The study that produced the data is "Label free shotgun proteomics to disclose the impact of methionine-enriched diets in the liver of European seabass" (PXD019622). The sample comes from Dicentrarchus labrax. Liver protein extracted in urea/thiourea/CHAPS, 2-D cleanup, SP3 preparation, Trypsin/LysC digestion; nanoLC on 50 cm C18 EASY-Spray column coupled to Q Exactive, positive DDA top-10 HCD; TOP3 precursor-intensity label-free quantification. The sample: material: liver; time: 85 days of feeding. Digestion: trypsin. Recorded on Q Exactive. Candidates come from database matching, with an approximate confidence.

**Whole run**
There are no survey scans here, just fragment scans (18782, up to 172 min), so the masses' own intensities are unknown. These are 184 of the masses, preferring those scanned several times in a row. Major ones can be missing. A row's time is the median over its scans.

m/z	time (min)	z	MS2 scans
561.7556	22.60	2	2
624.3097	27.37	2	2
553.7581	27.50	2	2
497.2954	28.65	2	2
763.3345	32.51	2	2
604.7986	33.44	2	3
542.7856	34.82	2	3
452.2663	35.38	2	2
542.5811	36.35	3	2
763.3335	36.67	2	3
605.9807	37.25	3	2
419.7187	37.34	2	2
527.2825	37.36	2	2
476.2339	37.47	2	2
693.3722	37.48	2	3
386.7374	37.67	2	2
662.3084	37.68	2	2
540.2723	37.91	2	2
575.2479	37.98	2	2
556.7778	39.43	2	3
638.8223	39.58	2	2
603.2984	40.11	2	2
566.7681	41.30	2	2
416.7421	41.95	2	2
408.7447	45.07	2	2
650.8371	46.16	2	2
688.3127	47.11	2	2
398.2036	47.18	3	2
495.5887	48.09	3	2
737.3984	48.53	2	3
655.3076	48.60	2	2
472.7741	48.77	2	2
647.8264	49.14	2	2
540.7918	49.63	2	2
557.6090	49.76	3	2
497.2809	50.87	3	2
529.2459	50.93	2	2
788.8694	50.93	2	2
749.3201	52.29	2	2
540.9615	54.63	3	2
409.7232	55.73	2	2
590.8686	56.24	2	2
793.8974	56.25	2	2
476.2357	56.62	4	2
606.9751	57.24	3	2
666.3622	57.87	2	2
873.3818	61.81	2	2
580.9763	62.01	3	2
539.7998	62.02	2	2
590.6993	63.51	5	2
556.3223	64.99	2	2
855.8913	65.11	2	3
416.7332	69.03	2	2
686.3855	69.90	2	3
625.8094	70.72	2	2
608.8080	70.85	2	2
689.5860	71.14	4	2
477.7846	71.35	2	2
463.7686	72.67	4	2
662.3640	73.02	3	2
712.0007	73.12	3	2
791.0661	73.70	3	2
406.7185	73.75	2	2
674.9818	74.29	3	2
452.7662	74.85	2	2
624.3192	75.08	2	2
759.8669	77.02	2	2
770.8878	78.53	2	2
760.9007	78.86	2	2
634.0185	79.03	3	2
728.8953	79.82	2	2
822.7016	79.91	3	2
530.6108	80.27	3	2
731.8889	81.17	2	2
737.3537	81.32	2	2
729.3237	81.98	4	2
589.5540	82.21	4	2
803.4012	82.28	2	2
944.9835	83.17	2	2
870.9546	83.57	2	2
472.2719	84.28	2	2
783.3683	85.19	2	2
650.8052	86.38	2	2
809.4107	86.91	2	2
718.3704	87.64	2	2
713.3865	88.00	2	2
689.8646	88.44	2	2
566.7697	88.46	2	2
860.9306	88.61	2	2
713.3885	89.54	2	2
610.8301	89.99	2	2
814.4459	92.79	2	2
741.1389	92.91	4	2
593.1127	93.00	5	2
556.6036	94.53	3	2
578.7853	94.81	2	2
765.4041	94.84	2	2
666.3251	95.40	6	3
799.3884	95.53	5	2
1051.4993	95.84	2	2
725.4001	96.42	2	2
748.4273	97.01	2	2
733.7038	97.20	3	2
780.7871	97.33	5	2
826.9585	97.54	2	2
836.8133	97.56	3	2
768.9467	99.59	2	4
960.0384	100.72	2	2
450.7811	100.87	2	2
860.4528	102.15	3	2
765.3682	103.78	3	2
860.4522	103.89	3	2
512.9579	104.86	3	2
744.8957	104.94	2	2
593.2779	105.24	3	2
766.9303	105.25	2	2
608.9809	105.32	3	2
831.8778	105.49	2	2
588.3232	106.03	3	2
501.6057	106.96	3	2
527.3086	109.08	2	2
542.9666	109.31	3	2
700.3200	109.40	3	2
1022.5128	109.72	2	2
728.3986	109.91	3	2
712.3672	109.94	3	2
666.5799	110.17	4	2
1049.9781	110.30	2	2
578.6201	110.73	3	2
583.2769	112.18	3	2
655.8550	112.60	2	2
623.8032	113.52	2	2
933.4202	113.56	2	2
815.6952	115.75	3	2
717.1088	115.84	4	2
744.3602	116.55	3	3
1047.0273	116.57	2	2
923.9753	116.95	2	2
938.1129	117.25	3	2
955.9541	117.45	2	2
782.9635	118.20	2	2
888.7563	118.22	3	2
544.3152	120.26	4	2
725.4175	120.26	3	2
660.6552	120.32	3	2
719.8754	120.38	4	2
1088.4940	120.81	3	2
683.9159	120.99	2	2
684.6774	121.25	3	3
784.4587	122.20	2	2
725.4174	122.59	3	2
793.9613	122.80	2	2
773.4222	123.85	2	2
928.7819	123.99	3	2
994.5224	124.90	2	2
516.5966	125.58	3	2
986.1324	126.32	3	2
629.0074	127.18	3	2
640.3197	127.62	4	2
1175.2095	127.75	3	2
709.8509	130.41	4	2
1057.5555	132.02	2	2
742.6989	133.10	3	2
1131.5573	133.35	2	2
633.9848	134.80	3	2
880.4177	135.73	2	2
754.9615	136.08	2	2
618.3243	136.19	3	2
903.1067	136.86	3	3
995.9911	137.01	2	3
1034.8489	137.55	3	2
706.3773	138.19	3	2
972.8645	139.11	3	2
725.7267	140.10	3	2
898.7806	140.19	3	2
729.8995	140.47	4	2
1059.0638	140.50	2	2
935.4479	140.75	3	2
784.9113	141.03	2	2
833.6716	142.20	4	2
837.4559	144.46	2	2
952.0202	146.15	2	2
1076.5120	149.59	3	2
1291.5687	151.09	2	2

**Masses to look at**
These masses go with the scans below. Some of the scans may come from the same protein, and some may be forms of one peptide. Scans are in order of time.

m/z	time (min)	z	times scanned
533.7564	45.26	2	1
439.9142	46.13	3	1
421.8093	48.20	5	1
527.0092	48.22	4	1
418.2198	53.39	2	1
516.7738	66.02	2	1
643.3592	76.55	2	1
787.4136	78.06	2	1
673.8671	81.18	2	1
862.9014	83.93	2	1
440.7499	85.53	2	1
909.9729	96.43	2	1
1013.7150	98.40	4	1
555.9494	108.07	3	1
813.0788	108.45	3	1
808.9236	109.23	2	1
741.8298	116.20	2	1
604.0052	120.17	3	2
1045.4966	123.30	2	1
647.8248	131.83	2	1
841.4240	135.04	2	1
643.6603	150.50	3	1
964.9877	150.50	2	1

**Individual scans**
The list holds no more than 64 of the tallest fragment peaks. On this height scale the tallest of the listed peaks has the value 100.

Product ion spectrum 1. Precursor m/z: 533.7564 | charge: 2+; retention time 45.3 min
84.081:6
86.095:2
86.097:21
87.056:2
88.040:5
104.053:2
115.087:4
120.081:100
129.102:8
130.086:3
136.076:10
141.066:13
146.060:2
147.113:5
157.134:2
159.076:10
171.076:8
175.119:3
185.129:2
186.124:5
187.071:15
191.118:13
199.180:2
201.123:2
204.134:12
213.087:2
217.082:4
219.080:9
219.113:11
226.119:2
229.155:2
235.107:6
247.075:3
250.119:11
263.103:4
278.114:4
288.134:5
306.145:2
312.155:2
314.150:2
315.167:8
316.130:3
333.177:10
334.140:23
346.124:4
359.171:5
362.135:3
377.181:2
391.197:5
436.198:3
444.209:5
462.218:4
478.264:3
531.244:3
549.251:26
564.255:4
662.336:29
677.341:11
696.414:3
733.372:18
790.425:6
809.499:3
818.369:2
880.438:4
Call: ADFALSEEGK (confidence 99%)
Interpreted peaks:
* 120.081 = imm(F)
* 662.336 = y6
* 549.251 = y5
* 334.140 = b3
* 86.097 = imm(L/I)
* 733.372 = y7
* 187.071 = b2
* 191.118 = int(FA-CO)
* 204.134 = y2
* 219.113 = int(FA)
* 333.177 = y3
* 159.076 = a2
* 129.102 = y1-H2O
* 315.167 = y3-H2O
* 84.081 = imm(K-NH3)
* 235.107 = int(DF-CO)
* 186.124 = y2-H2O
* 444.209 = y4-H2O
* 147.113 = y1
* 88.040 = imm(D)
* 263.103 = int(DF)
* 346.124 = int(SEE)
* 217.082 = int(SE)
* 462.218 = y4
* 880.438 = y8
* 130.086 = y1-NH3
* 531.244 = y5-H2O
* 316.130 = b3-H2O
* 201.123 = int(LS)
* 306.145 = a3
* 185.129 = int(AL)
* 157.134 = int(AL-CO)

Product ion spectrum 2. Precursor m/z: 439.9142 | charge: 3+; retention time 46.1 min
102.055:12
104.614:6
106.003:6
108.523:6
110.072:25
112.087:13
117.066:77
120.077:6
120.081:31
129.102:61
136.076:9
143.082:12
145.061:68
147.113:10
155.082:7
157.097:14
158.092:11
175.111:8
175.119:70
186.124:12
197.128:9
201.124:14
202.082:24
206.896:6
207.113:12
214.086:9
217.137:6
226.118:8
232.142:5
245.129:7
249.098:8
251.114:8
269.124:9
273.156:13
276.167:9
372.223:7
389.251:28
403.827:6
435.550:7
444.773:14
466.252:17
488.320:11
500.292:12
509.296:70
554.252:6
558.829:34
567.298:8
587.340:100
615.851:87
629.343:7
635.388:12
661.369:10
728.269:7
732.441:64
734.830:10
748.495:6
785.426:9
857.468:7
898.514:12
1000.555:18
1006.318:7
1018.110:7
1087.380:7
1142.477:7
Call: SGGVERPFVLTR (confidence 99%)
Interpreted peaks:
* 587.340 = y10++
* 615.851 = y11++
* 117.066 = a2
* 175.119 = y1
* 509.296 = y8++
* 145.061 = b2
* 732.441 = y6
* 129.102 = int(GV-CO)
* 558.829 = y9++
* 120.081 = imm(F)
* 389.251 = y3
* 202.082 = b3
* 1000.555 = y8-NH3
* 157.097 = int(GV)
* 444.773 = y7++
* 112.087 = imm(R-NH3)
* 500.292 = y8-H2O++
* 186.124 = y3-H2O++
* 635.388 = y5
* 102.055 = imm(E)
* 488.320 = y4
* 158.092 = y1-NH3
* 276.167 = y2
* 245.129 = int(PF)
* 372.223 = y3-NH3

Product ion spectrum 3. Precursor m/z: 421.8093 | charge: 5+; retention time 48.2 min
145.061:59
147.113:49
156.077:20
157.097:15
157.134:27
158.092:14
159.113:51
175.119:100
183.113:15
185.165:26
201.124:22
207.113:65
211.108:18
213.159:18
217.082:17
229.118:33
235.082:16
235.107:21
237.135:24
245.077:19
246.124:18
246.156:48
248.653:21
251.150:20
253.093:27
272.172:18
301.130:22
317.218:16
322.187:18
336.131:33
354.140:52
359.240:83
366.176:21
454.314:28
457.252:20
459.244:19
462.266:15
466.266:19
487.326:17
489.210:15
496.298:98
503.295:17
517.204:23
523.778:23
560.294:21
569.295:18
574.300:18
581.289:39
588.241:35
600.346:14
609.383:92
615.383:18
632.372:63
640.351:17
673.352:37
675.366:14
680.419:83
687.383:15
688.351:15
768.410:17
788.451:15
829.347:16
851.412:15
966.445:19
Call: SGVTDHYALDDNHALHLAR (confidence 99%)
Interpreted peaks:
* 175.119 = y1
* 496.298 = y4
* 609.383 = y5
* 680.419 = y6
* 359.240 = y3
* 145.061 = b2
* 354.140 = int(TDH)
* 246.156 = y2
* 581.289 = y10++
* 673.352 = y12++
* 336.131 = int(TDH-H2O)
* 517.204 = int(TDHY)
* 523.778 = y9++
* 248.653 = y4++
* 459.244 = int(HALH)
* 466.266 = y8++
* 322.187 = int(HAL)
* 158.092 = y1-NH3

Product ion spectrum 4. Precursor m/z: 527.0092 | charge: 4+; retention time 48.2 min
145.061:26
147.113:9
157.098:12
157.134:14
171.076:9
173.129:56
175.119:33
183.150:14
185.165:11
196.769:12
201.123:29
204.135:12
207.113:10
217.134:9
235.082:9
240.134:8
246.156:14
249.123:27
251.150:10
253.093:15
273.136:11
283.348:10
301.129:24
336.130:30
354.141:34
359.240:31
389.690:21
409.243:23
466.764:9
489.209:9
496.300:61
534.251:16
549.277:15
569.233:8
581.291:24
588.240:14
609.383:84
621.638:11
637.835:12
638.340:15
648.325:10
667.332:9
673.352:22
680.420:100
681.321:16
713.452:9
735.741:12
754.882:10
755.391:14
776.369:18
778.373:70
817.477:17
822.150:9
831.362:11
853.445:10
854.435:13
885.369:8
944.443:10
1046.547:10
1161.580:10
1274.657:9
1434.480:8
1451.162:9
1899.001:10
Same neutral mass as scan 3, in a different charge state and at about the same time. The peaks in common include scan 3's y1, y2, y3, y4, y5, y6, y10++ and y12++.
Call: SGVTDHYALDDNHALHLAR (confidence 99%)
Interpreted peaks:
* 680.420 = y6
* 609.383 = y5
* 496.300 = y4
* 173.129 = int(VT-CO)
* 354.141 = int(TDH)
* 175.119 = y1
* 359.240 = y3
* 336.130 = int(TDH-H2O)
* 201.123 = int(VT)
* 145.061 = b2
* 581.291 = y10++
* 301.129 = int(HY)
* 409.243 = y7++
* 673.352 = y12++
* 817.477 = y7
* 549.277 = y14+++
* 638.340 = y11++ M+1
* 253.093 = int(DH)
* 246.156 = y2
* 637.835 = y11++
* 157.098 = int(GV)
* 831.362 = b8
* 273.136 = int(HY-CO)
* 1046.547 = y9
* 944.443 = b9
* 1161.580 = y10
* 754.882 = y13++
* 251.150 = int(LH)
* 1274.657 = y11

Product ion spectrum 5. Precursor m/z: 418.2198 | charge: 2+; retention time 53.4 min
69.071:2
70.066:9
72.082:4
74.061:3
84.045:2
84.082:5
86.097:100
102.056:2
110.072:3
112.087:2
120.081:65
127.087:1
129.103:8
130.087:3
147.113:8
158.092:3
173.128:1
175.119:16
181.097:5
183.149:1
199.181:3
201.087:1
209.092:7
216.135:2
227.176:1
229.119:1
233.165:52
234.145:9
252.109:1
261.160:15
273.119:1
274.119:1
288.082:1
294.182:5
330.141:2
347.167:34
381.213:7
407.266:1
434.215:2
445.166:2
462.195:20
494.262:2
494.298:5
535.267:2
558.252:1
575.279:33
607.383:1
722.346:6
Call: LFIDGDR (confidence 99%)
Interpreted peaks:
* 86.097 = imm(L/I)
* 120.081 = imm(F)
* 233.165 = a2
* 347.167 = y3
* 575.279 = y5
* 462.195 = y4
* 175.119 = y1
* 261.160 = b2
* 722.346 = y6
* 158.092 = y1-NH3
* 445.166 = y4-NH3
* 330.141 = y3-NH3
* 112.087 = imm(R-NH3)
* 229.119 = int(ID)
* 558.252 = y5-NH3
* 273.119 = y2-NH3
* 288.082 = int(DGD)

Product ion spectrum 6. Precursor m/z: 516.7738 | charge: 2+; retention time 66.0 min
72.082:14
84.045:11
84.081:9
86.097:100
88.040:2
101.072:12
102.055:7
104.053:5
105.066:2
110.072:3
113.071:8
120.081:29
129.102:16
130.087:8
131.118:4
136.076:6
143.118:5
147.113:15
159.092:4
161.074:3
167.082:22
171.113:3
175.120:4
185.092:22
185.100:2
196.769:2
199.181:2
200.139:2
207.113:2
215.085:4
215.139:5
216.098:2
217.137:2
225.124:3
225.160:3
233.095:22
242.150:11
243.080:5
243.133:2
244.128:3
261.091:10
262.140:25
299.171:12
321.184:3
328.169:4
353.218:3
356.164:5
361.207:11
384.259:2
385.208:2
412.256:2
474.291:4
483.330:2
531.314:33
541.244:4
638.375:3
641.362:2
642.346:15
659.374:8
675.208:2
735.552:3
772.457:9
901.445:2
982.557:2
Call: EMLQGLVDK (confidence 99%)
Interpreted peaks:
* 86.097 = imm(L/I)
* 531.314 = y5
* 262.140 = y2
* 233.095 = a2
* 129.102 = y1-H2O
* 147.113 = y1
* 642.346 = y6-NH3
* 72.082 = imm(V)
* 299.171 = int(LQG)
* 101.072 = imm(Q)
* 84.045 = imm(E-H2O)
* 242.150 = int(LQ)
* 361.207 = y3
* 261.091 = b2
* 84.081 = imm(K-NH3)
* 772.457 = y7
* 659.374 = y6
* 130.087 = y1-NH3
* 102.055 = a1
* 243.080 = b2-H2O
* 104.053 = imm(M)
* 356.164 = b3-H2O
* 143.118 = int(GL-CO)
* 541.244 = b5-H2O
* 474.291 = y4
* 171.113 = int(GL)
* 321.184 = y6-H2O++
* 244.128 = y2-H2O
* 385.208 = int(GLVD)
* 641.362 = y6-H2O
* 88.040 = imm(D)
* 412.256 = int(LQGL)

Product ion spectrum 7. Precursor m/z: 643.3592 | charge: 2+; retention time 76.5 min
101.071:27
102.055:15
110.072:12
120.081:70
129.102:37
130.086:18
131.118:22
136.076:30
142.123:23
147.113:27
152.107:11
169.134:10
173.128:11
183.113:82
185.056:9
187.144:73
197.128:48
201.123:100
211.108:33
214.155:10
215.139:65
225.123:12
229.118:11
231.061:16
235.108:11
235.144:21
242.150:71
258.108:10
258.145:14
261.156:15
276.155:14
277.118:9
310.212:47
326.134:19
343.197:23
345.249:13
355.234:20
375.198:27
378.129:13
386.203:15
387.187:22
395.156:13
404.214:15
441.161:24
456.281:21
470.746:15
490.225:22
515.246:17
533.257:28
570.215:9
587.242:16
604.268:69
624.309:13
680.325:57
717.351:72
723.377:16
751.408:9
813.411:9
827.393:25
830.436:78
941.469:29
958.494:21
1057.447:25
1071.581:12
Call: LTLQLINDNNK (confidence 99%)
Interpreted peaks:
* 830.436 = y7
* 187.144 = a2
* 717.351 = y6
* 604.268 = y5
* 215.139 = b2
* 197.128 = b2-H2O
* 310.212 = b3-H2O
* 129.102 = y1-H2O
* 941.469 = y8-NH3
* 375.198 = y3
* 147.113 = y1
* 101.071 = imm(Q)
* 343.197 = int(TLQ)
* 490.225 = y4
* 958.494 = y8
* 456.281 = b4
* 355.234 = int(LQL)
* 130.086 = y1-NH3
* 587.242 = y5-NH3
* 261.156 = y2
* 470.746 = y8-H2O++
* 1071.581 = y9
* 813.411 = y7-NH3

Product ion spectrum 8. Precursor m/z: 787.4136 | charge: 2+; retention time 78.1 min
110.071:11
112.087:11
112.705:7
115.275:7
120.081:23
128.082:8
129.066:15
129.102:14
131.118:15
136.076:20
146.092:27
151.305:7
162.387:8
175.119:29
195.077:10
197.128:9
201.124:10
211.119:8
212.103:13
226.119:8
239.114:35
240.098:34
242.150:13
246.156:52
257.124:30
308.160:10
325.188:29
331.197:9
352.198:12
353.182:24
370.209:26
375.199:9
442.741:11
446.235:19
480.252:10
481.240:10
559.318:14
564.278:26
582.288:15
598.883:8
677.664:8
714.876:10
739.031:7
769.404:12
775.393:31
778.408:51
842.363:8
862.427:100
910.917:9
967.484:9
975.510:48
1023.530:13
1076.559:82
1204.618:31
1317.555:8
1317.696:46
Call: QQLQTLSSELAEAR (confidence 99%)
Interpreted peaks:
* 862.427 = y8
* 1076.559 = y10
* 246.156 = y2
* 778.408 = p-H2O++
* 975.510 = y9
* 1317.696 = y12
* 239.114 = b2-H2O
* 240.098 = b2-NH3
* 775.393 = y7
* 1204.618 = y11
* 257.124 = b2
* 175.119 = y1
* 370.209 = b3
* 353.182 = b3-NH3
* 446.235 = y4
* 582.288 = b5-NH3
* 559.318 = y5
* 242.150 = int(QL)
* 352.198 = b3-H2O
* 112.087 = imm(R-NH3)
* 480.252 = b4-H2O
* 714.876 = y13-NH3++
* 481.240 = b4-NH3
* 201.124 = int(LS)
* 375.199 = y3

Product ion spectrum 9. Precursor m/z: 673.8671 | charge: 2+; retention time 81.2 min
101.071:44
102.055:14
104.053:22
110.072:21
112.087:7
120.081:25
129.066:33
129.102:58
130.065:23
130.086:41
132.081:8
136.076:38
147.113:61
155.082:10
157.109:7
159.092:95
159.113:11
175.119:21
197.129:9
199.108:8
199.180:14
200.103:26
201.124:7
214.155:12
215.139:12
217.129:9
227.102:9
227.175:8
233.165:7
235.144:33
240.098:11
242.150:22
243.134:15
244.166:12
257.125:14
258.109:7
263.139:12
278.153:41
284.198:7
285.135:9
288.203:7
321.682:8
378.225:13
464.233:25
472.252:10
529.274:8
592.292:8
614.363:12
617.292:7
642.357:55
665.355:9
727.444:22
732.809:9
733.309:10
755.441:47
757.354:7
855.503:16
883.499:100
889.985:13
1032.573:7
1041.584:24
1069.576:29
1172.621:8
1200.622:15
Call: RSVEGIIQWMK (confidence 99%)
Interpreted peaks:
* 883.499 = b8
* 159.092 = imm(W)
* 147.113 = y1
* 129.102 = y1-H2O
* 642.357 = b6
* 755.441 = b7
* 101.071 = imm(Q)
* 130.086 = y1-NH3
* 278.153 = y2
* 1069.576 = b9
* 464.233 = y3
* 1041.584 = a9
* 104.053 = imm(M)
* 727.444 = a7
* 242.150 = int(IQ)
* 855.503 = a8
* 1200.622 = b10
* 199.180 = int(II-CO)
* 102.055 = imm(E)
* 378.225 = b7++
* 614.363 = a6
* 214.155 = int(IQ-CO)
* 472.252 = b4
* 665.355 = p-NH3++
* 321.682 = b6++
* 1172.621 = y10-H2O
* 592.292 = y4
* 227.175 = int(II)
* 529.274 = b5
* 284.198 = int(GII)
* 112.087 = imm(R-NH3)

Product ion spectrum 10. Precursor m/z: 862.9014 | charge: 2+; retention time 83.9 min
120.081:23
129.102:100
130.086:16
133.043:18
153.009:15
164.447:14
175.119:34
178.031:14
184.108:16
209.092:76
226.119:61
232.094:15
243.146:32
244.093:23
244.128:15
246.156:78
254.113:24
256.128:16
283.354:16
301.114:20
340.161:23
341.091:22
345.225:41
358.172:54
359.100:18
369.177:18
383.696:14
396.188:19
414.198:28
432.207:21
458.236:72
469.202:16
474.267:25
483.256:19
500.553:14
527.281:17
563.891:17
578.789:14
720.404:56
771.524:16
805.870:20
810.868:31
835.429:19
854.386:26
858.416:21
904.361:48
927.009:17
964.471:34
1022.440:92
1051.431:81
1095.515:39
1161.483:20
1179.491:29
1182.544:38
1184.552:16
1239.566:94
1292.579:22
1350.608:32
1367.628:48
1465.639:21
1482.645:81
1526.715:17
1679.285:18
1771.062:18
Call: NKDQGSMEDFVEGLR (confidence 99%)
Interpreted peaks:
* 1239.566 = y11
* 1482.645 = y13
* 226.119 = b2-NH3
* 720.404 = y6
* 358.172 = b3
* 1367.628 = y12
* 345.225 = y3
* 1095.515 = y9
* 1182.544 = y10
* 175.119 = y1
* 964.471 = y8
* 1350.608 = y12-NH3
* 243.146 = b2
* 854.386 = p-NH3++
* 474.267 = y4
* 244.093 = int(DQ)
* 340.161 = b3-H2O
* 120.081 = imm(F)
* 1465.639 = y13-NH3
* 805.870 = y14++
* 301.114 = int(DQG)
* 835.429 = y7
* 469.202 = b4-NH3
* 244.128 = int(KD)

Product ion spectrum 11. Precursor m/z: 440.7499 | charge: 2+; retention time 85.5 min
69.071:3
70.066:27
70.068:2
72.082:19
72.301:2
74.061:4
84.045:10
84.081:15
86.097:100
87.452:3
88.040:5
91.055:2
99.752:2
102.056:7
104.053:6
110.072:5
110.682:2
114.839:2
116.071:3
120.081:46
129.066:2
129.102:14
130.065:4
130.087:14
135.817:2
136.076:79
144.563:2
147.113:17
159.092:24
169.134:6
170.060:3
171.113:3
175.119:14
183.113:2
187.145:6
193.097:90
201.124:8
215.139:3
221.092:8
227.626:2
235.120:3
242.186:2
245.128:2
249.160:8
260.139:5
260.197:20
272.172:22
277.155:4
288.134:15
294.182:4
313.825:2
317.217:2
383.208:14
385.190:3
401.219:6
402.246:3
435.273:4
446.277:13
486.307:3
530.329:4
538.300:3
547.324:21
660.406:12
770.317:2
Call: GYITWLK (confidence 99%)
Interpreted peaks:
* 86.097 = imm(L/I)
* 193.097 = a2
* 136.076 = imm(Y)
* 159.092 = imm(W)
* 547.324 = y4
* 260.197 = y2
* 147.113 = y1
* 84.081 = imm(K-NH3)
* 288.134 = int(TW)
* 130.087 = y1-NH3
* 129.102 = y1-H2O
* 383.208 = int(ITW-H2O)
* 446.277 = y3
* 660.406 = y5
* 249.160 = int(YI-CO)
* 221.092 = b2
* 401.219 = int(ITW)
* 187.145 = int(IT-CO)
* 260.139 = int(TW-CO)
* 74.061 = imm(T)
* 277.155 = int(YI)
* 215.139 = int(IT)
* 242.186 = y2-H2O

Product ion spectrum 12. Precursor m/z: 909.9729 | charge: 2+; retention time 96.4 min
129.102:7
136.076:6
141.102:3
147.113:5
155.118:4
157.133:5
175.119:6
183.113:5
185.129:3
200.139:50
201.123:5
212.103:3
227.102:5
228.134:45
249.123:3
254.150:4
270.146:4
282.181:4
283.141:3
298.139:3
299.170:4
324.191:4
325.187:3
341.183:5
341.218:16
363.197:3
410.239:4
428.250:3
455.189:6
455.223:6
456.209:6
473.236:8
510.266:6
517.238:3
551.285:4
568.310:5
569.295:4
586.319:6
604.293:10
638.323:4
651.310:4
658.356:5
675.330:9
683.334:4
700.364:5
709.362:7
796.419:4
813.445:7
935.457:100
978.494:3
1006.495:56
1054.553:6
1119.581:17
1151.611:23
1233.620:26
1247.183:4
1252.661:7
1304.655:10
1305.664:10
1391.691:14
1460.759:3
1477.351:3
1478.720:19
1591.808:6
Call: NILSSANLAPEAQFSTR (confidence 99%)
Interpreted peaks:
* 935.457 = y8
* 1006.495 = y9
* 200.139 = a2
* 228.134 = b2
* 1233.620 = y11
* 1478.720 = y14
* 1119.581 = y10
* 341.218 = b3
* 1391.691 = y13
* 1305.664 = y12 M+1
* 1304.655 = y12
* 813.445 = b8
* 709.362 = y6
* 510.266 = y4
* 175.119 = y1
* 1591.808 = y15
* 586.319 = b6
* 227.102 = int(PE)
* 700.364 = b7
* 201.123 = int(LS)
* 157.133 = int(LA-CO)
* 568.310 = b6-H2O
* 183.113 = int(LS-H2O)
* 551.285 = y10-H2O++
* 638.323 = y5
* 299.170 = int(ANL)
* 683.334 = b7-NH3
* 410.239 = b4-H2O
* 324.191 = b3-NH3
* 282.181 = int(LAP)
* 569.295 = b6-NH3
* 428.250 = b4
* 185.129 = int(LA)
* 363.197 = y3
* 298.139 = int(APE)

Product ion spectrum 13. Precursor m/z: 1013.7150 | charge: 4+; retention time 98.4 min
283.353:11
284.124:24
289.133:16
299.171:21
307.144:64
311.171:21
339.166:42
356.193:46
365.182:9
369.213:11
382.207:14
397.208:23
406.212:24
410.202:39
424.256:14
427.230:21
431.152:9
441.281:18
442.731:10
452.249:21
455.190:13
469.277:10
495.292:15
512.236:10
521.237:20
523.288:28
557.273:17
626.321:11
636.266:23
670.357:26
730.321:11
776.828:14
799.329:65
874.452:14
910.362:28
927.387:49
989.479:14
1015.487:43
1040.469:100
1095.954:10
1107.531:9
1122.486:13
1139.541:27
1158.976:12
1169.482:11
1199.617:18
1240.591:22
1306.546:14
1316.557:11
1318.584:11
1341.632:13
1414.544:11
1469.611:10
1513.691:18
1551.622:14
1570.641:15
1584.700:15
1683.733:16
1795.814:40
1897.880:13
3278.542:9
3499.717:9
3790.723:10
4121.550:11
Call: LNAGLAFPTGC(cam)SLNHC(cam)AAHYTPNAGDTTVLQYDDVC(cam)K (confidence 98%)
Interpreted peaks:
* 1040.469 = y8
* 799.329 = y6
* 307.144 = y2
* 927.387 = y7
* 356.193 = b4
* 339.166 = b4-NH3
* 1795.814 = y16
* 523.288 = b6-NH3
* 910.362 = y7-NH3
* 1139.541 = y9
* 670.357 = b7-NH3
* 406.212 = y3
* 636.266 = y5
* 1240.591 = y10
* 452.249 = b5-NH3
* 299.171 = b3
* 521.237 = y4
* 1513.691 = y13
* 441.281 = a5
* 289.133 = y2-H2O
* 1341.632 = y11
* 455.190 = y7-H2O++
* 1122.486 = y30+++
* 1318.584 = y23++
* 469.277 = b5

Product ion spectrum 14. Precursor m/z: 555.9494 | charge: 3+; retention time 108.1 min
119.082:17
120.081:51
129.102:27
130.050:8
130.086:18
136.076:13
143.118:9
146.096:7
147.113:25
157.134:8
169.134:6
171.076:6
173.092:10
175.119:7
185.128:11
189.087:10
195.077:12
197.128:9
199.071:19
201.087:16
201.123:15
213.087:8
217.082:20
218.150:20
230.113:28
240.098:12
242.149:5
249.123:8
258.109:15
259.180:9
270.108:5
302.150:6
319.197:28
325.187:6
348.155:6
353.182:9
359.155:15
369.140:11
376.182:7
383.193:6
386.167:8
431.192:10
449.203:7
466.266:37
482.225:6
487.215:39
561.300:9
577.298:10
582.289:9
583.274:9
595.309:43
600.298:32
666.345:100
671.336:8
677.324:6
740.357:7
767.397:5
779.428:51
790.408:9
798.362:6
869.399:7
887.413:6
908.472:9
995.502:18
Call: TQEQLASELAEFTAK (confidence 99%)
Interpreted peaks:
* 666.345 = y6
* 120.081 = imm(F)
* 779.428 = y7
* 595.309 = y5
* 487.215 = b4
* 466.266 = y4
* 600.298 = b5
* 230.113 = b2
* 319.197 = y3
* 129.102 = y1-H2O
* 147.113 = y1
* 217.082 = int(SE)
* 218.150 = y2
* 199.071 = int(SE-H2O)
* 995.502 = y9
* 130.086 = y1-NH3
* 201.087 = int(AE)
* 359.155 = b3
* 201.123 = y2-NH3
* 258.109 = int(QE)
* 240.098 = int(QE-H2O)
* 185.128 = int(LA)
* 577.298 = y5-H2O
* 189.087 = int(SE-CO)
* 173.092 = int(TA)
* 908.472 = y8
* 582.289 = b5-H2O
* 583.274 = b5-NH3
* 249.123 = int(FT)
* 157.134 = int(LA-CO)
* 213.087 = b2-NH3
* 671.336 = b6
* 386.167 = int(QEQ)
* 869.399 = b8-H2O
* 740.357 = b7-H2O
* 449.203 = int(AEFT)
* 887.413 = b8
* 348.155 = int(AEF)
* 242.149 = int(QL)

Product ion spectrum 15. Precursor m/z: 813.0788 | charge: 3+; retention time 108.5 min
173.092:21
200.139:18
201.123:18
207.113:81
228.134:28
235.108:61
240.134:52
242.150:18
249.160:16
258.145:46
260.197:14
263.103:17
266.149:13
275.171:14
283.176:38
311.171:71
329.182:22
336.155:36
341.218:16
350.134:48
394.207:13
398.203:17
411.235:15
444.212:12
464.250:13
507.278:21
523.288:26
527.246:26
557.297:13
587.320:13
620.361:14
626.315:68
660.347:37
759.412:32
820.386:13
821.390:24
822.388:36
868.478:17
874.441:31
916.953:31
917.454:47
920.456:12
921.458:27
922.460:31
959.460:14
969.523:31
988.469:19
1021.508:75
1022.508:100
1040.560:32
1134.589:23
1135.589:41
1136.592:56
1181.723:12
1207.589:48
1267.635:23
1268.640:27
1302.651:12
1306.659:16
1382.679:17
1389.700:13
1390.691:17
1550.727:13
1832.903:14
Call: GVTAYLPGKDEVWFDVHTFQK (confidence 99%)
Interpreted peaks:
* 1021.508 = y8
* 311.171 = b4-H2O
* 626.315 = int(PGKDEV)
* 240.134 = b3-H2O
* 1207.589 = y9
* 917.454 = y15++ M+1
* 258.145 = b3
* 283.176 = int(PGK)
* 660.347 = y5
* 336.155 = int(TAY)
* 759.412 = b8
* 874.441 = y7
* 916.953 = y15++
* 523.288 = y4
* 527.246 = int(PGKDE)
* 329.182 = b4
* 398.203 = int(PGKD)
* 1306.659 = y10
* 1832.903 = y15
* 275.171 = y2
* 1550.727 = y12
* 587.320 = b6-H2O

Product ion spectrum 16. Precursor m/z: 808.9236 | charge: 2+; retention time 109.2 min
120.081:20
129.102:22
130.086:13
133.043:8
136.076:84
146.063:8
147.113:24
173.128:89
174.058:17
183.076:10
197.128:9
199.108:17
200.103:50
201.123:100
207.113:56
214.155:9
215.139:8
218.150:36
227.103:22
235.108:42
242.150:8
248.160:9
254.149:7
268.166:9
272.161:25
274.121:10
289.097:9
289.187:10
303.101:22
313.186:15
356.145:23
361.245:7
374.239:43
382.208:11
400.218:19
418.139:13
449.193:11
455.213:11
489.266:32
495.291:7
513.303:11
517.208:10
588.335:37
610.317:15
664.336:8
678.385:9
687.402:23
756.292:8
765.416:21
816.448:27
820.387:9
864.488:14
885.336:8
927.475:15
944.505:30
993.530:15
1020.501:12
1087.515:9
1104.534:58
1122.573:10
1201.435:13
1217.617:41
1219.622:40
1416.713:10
Call: SLAQLC(cam)QEVVDGVAK (confidence 90%)
Interpreted peaks:
* 201.123 = b2
* 173.128 = a2
* 1104.534 = y10
* 200.103 = int(AQ)
* 374.239 = y4
* 1217.617 = y11
* 588.335 = y6
* 218.150 = y2
* 489.266 = y5
* 944.505 = y9
* 816.448 = y8
* 272.161 = b3
* 147.113 = y1
* 687.402 = y7
* 129.102 = y1-H2O
* 400.218 = b4
* 927.475 = y9-NH3
* 313.186 = int(LAQ)
* 130.086 = y1-NH3
* 418.139 = int(C(cam)QE)
* 513.303 = b5
* 382.208 = b4-H2O
* 517.208 = int(C(cam)QEV)
* 274.121 = int(LC(cam))
* 1416.713 = y13
* 289.097 = int(C(cam)Q)
* 1087.515 = y10-NH3
* 214.155 = int(QL-CO)
* 242.150 = int(QL)
* 133.043 = imm(C(cam))
* 664.336 = y12-H2O++
* 254.149 = b3-H2O
* 495.291 = b5-H2O

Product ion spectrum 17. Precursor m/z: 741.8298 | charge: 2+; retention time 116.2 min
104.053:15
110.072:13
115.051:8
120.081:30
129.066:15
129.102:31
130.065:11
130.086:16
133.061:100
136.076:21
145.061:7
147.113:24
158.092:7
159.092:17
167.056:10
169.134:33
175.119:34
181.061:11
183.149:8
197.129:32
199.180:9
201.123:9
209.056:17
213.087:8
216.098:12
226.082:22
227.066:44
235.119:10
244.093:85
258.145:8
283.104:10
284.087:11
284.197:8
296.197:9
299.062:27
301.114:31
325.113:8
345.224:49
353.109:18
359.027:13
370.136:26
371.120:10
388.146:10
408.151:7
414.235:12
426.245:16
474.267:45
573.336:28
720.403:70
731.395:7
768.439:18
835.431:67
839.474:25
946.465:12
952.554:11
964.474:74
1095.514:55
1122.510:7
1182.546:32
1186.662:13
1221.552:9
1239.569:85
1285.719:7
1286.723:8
Compared with scan 10, this peptide measures about 242.14 Da lighter. Recurring here: scan 10's y3, y4, y6, y7, y8, y9, y10 and y11.
Call: DQGSMEDFVEGLR (confidence 99%)
Interpreted peaks:
* 1239.569 = y11
* 244.093 = b2
* 964.474 = y8
* 720.403 = y6
* 835.431 = y7
* 1095.514 = y9
* 345.224 = y3
* 474.267 = y4
* 227.066 = b2-NH3
* 175.119 = y1
* 1182.546 = y10
* 301.114 = b3
* 120.081 = imm(F)
* 573.336 = y5
* 370.136 = b4-H2O
* 226.082 = b2-H2O
* 104.053 = imm(M)
* 946.465 = y8-H2O
* 216.098 = a2
* 284.087 = b3-NH3
* 371.120 = b4-NH3
* 283.104 = b3-H2O
* 388.146 = b4
* 1221.552 = y11-H2O
* 158.092 = y1-NH3
* 145.061 = int(GS)

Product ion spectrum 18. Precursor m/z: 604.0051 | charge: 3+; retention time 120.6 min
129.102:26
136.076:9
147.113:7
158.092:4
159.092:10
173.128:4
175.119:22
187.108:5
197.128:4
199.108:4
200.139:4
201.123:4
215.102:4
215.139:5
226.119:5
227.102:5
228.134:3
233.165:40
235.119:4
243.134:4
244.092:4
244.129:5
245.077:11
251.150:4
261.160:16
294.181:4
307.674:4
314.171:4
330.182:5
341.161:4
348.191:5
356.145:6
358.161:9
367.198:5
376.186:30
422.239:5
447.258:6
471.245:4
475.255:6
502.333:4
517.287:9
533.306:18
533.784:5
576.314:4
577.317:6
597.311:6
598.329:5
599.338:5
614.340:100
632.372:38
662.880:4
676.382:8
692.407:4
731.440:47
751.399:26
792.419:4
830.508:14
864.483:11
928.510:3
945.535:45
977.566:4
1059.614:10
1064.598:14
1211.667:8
Call: no confident match
Some peaks fit a peptide that may have been co-isolated: FLDVVVSALSR, 2+, precursor 603.35. Ions: y1 175.119, b2 261.160, b3 376.186, b4 475.255, y5 533.306, y6 632.372, y7 731.440, y8 830.508, y9 945.535

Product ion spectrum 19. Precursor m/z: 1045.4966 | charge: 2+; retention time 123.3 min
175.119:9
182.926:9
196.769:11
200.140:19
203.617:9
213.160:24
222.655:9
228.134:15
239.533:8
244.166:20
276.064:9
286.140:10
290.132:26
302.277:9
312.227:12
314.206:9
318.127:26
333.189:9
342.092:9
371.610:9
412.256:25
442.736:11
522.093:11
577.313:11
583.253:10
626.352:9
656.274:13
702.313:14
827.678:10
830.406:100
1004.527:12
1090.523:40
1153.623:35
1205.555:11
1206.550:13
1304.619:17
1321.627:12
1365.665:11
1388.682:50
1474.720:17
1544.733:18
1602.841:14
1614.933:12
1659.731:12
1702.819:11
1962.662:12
Call: NLC(cam)DLGIVDPYPPLC(cam)DTK (confidence 90%)
Interpreted peaks:
* 830.406 = y7
* 1090.523 = y9
* 200.140 = a2
* 1474.720 = y13
* 1304.619 = y11
* 228.134 = b2
* 1206.550 = y10 M+1
* 656.274 = b6-NH3
* 1205.555 = y10
* 286.140 = int(DLG)
* 583.253 = int(PPLC(cam)D)

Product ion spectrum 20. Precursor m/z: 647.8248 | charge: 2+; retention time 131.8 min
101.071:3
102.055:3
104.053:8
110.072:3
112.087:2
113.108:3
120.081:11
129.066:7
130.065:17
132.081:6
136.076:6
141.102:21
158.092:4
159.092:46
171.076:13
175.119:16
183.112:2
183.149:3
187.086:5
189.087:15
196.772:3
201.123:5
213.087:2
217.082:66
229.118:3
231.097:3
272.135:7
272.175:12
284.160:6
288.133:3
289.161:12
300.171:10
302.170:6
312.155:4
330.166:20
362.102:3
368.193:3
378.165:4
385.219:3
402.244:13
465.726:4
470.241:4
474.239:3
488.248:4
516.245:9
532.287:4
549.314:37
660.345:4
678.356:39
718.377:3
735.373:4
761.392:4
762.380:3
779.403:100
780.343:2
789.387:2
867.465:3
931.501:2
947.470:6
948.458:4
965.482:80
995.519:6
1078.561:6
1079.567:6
Call: TDIWTEFLNR (confidence 99%)
Interpreted peaks:
* 779.403 = y6
* 965.482 = y7
* 217.082 = b2
* 159.092 = imm(W)
* 678.356 = y5
* 549.314 = y4
* 330.166 = b3
* 175.119 = y1
* 189.087 = a2
* 402.244 = y3
* 289.161 = y2
* 272.175 = int(IW-CO)
* 120.081 = imm(F)
* 300.171 = int(IW)
* 516.245 = b4
* 272.135 = y2-NH3
* 1079.567 = y8 M+1
* 947.470 = y7-H2O
* 302.170 = a3
* 1078.561 = y8
* 201.123 = int(DI-CO)
* 378.165 = int(TEF)
* 660.345 = y5-H2O
* 158.092 = y1-NH3
* 761.392 = y6-H2O
* 532.287 = y4-NH3
* 948.458 = y7-NH3
* 312.155 = b3-H2O
* 488.248 = a4
* 288.133 = int(WT)
* 102.055 = imm(E)
* 474.239 = y7-H2O++
* 762.380 = y6-NH3
* 385.219 = y3-NH3
* 231.097 = int(TE)
* 229.118 = int(DI)
* 112.087 = imm(R-NH3)
* 213.087 = int(TE-H2O)

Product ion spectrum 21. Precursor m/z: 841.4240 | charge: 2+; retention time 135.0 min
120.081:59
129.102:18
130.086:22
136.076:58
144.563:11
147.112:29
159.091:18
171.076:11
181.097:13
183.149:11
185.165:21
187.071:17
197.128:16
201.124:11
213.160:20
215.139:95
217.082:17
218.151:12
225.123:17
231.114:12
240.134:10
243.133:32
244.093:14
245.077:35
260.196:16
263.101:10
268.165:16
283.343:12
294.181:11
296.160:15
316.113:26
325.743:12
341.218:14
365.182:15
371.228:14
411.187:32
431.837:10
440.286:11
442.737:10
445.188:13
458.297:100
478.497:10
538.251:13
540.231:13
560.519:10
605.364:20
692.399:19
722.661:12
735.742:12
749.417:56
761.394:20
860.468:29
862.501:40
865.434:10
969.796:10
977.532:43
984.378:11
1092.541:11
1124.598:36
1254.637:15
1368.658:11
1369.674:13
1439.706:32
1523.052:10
Call: ELADEFDIGSFPTLK (confidence 99%)
Interpreted peaks:
* 458.297 = y4
* 215.139 = a2
* 120.081 = imm(F)
* 749.417 = y7
* 977.532 = y9
* 862.501 = y8
* 1124.598 = y10
* 245.077 = int(DE)
* 411.187 = b4-H2O
* 243.133 = b2
* 1439.706 = y13
* 147.112 = y1
* 316.113 = int(ADE)
* 130.086 = y1-NH3
* 605.364 = y5
* 692.399 = y6
* 129.102 = y1-H2O
* 187.071 = int(AD)
* 217.082 = int(DE-CO)
* 225.123 = b2-H2O
* 260.196 = y2
* 296.160 = b3-H2O
* 540.231 = b5-H2O
* 440.286 = y4-H2O
* 1368.658 = y12
* 263.101 = int(FD)

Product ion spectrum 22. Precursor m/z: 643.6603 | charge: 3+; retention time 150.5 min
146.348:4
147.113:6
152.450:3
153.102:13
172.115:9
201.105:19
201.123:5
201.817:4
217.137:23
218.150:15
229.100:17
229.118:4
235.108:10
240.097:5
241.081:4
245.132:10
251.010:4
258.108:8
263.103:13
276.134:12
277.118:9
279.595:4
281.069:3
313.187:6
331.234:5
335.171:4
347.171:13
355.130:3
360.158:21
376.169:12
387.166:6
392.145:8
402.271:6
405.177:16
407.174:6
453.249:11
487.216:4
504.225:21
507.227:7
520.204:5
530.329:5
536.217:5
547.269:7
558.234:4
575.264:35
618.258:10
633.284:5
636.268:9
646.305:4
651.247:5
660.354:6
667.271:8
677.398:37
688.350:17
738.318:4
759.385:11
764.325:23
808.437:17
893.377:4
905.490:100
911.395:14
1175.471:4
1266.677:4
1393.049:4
Call: MLDFEQFLPMFQAIAK (confidence 99%)
Interpreted peaks:
* 905.490 = y8
* 677.398 = y6
* 575.264 = int(PMFQA)
* 217.137 = a2
* 764.325 = b6
* 504.225 = int(PMFQ)
* 360.158 = b3
* 201.105 = int(PM-CO)
* 808.437 = y7
* 688.350 = int(PMFQAI)
* 229.100 = int(PM)
* 405.177 = int(FEQ)
* 218.150 = y2
* 911.395 = b7
* 263.103 = int(DF)
* 347.171 = int(FQA)
* 276.134 = int(QF)
* 376.169 = int(PMF)
* 453.249 = y8++
* 245.132 = b2
* 235.108 = int(DF-CO)
* 618.258 = b5-H2O
* 277.118 = int(FE)
* 636.268 = b5
* 392.145 = int(DFE)
* 258.108 = int(EQ)
* 507.227 = b4
* 147.113 = y1
* 313.187 = int(QAI)
* 407.174 = int(MFQ)
* 387.166 = int(FEQ-H2O)
* 402.271 = y4
* 240.097 = int(EQ-H2O)
* 530.329 = y5
* 331.234 = y3
* 520.204 = int(DFEQ)
* 201.123 = y2-NH3
* 893.377 = b7-H2O
* 229.118 = int(LD)

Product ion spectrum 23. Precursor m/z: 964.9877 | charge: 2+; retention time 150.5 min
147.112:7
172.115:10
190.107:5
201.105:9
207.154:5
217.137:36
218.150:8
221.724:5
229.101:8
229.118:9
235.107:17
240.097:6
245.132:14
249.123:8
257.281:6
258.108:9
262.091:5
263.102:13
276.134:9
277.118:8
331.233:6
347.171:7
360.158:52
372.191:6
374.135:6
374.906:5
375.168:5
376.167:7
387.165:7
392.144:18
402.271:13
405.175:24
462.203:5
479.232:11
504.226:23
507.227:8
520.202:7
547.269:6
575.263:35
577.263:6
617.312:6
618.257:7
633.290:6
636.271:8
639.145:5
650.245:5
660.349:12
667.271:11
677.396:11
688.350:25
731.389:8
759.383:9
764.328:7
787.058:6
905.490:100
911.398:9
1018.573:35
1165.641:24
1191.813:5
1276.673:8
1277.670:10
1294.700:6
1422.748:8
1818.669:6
The same neutral mass as scan 22, at another charge and at about the same time. Shared peaks include that scan's b6, b7, y1, y2, y3, y4, y6 and y8.
Call: MLDFEQFLPMFQAIAK (confidence 99%)
Interpreted peaks:
* 905.490 = y8
* 360.158 = b3
* 217.137 = a2
* 1018.573 = y9
* 575.263 = int(PMFQA)
* 688.350 = int(PMFQAI)
* 1165.641 = y10
* 405.175 = int(FEQ)
* 504.226 = int(PMFQ)
* 392.144 = int(DFE)
* 235.107 = int(DF-CO)
* 245.132 = b2
* 263.102 = int(DF)
* 402.271 = y4
* 479.232 = a4
* 677.396 = y6
* 1277.670 = y11-NH3 M+1
* 276.134 = int(QF)
* 911.398 = b7
* 229.118 = int(LD)
* 258.108 = int(EQ)
* 201.105 = int(PM-CO)
* 277.118 = int(FE)
* 1422.748 = y12
* 507.227 = b4
* 218.150 = y2
* 249.123 = int(FE-CO)
* 636.271 = b5
* 1276.673 = y11-NH3
* 229.101 = int(PM)
* 520.202 = int(DFEQ)
* 764.328 = b6
* 387.165 = int(FEQ-H2O)
* 376.167 = int(PMF)
* 147.112 = y1
* 347.171 = int(FQA)
* 618.257 = b5-H2O
* 374.135 = int(DFE-H2O)
* 331.233 = y3
* 240.097 = int(EQ-H2O)

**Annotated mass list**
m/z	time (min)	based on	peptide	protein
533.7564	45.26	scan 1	ADFALSEEGK	pdia2
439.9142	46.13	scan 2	SGGVERPFVLTR	ganabb
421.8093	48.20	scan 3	SGVTDHYALDDNHALHLAR	mccc2
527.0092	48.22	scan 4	SGVTDHYALDDNHALHLAR	mccc2
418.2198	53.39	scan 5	LFIDGDR	pdia2
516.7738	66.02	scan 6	EMLQGLVDK	ganabb
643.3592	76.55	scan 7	LTLQLINDNNK	ganabb
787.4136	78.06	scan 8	QQLQTLSSELAEAR	FERM domain-containing protein (A0A8C4ILA5)
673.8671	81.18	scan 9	RSVEGIIQWMK	pdia2
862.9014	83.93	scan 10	NKDQGSMEDFVEGLR	EF-hand domain-containing protein (A0A8P4KNU3)
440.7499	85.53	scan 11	GYITWLK	FERM domain-containing protein (A0A8C4ILA5)
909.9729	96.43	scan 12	NILSSANLAPEAQFSTR	ganabb
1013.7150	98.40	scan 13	LNAGLAFPTGC(cam)SLNHC(cam)AAHYTPNAGDTTVLQYDDVC(cam)K	METAP2
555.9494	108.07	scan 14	TQEQLASELAEFTAK	FERM domain-containing protein (A0A8C4ILA5)
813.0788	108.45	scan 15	GVTAYLPGKDEVWFDVHTFQK	ganabb
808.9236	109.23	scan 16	SLAQLC(cam)QEVVDGVAK	pdia2
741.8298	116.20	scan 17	DQGSMEDFVEGLR	EF-hand domain-containing protein (A0A8P4KNU3)
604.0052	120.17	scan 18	no label	-
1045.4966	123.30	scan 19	NLC(cam)DLGIVDPYPPLC(cam)DTK	METAP2
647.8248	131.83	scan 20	TDIWTEFLNR	long-chain-fatty-acid--CoA ligase (A0A8C4EJM4)
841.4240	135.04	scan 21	ELADEFDIGSFPTLK	pdia2
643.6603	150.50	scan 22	MLDFEQFLPMFQAIAK	EF-hand domain-containing protein (A0A8P4KNU3)
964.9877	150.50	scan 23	MLDFEQFLPMFQAIAK	EF-hand domain-containing protein (A0A8P4KNU3)

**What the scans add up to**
- Scans 1, 5, 9, 16 and 21: 5 peptides of Protein disulfide-isomerase (pdia2, A0A8C4IP19). These scans cover residues 137-158, 168-178, 262-271 and 388-402 of its 606 residues.
- Scans 2, 6, 7, 12 and 15: 5 peptides of Neutral alpha-glucosidase AB (ganabb, A0A8P4GE01). These scans cover residues 73-83, 466-474, 605-616, 778-798 and 883-899 of its 957 residues.
- Scans 8, 11 and 14: 3 peptides of FERM domain-containing protein (LOC127378892, A0A8C4ILA5). These scans cover residues 60-66, 419-433 and 530-543 of its 587 residues.
- Scans 10, 17, 22 and 23: 3 peptides of EF-hand domain-containing protein (zgc:153867, A0A8P4KNU3). These scans cover residues 122-152 of its 209 residues.
- Scans 13 and 19: 2 peptides of Methionine aminopeptidase 2 (METAP2, A0A8C4IL19). These scans cover residues 210-246 and 441-458 of its 485 residues.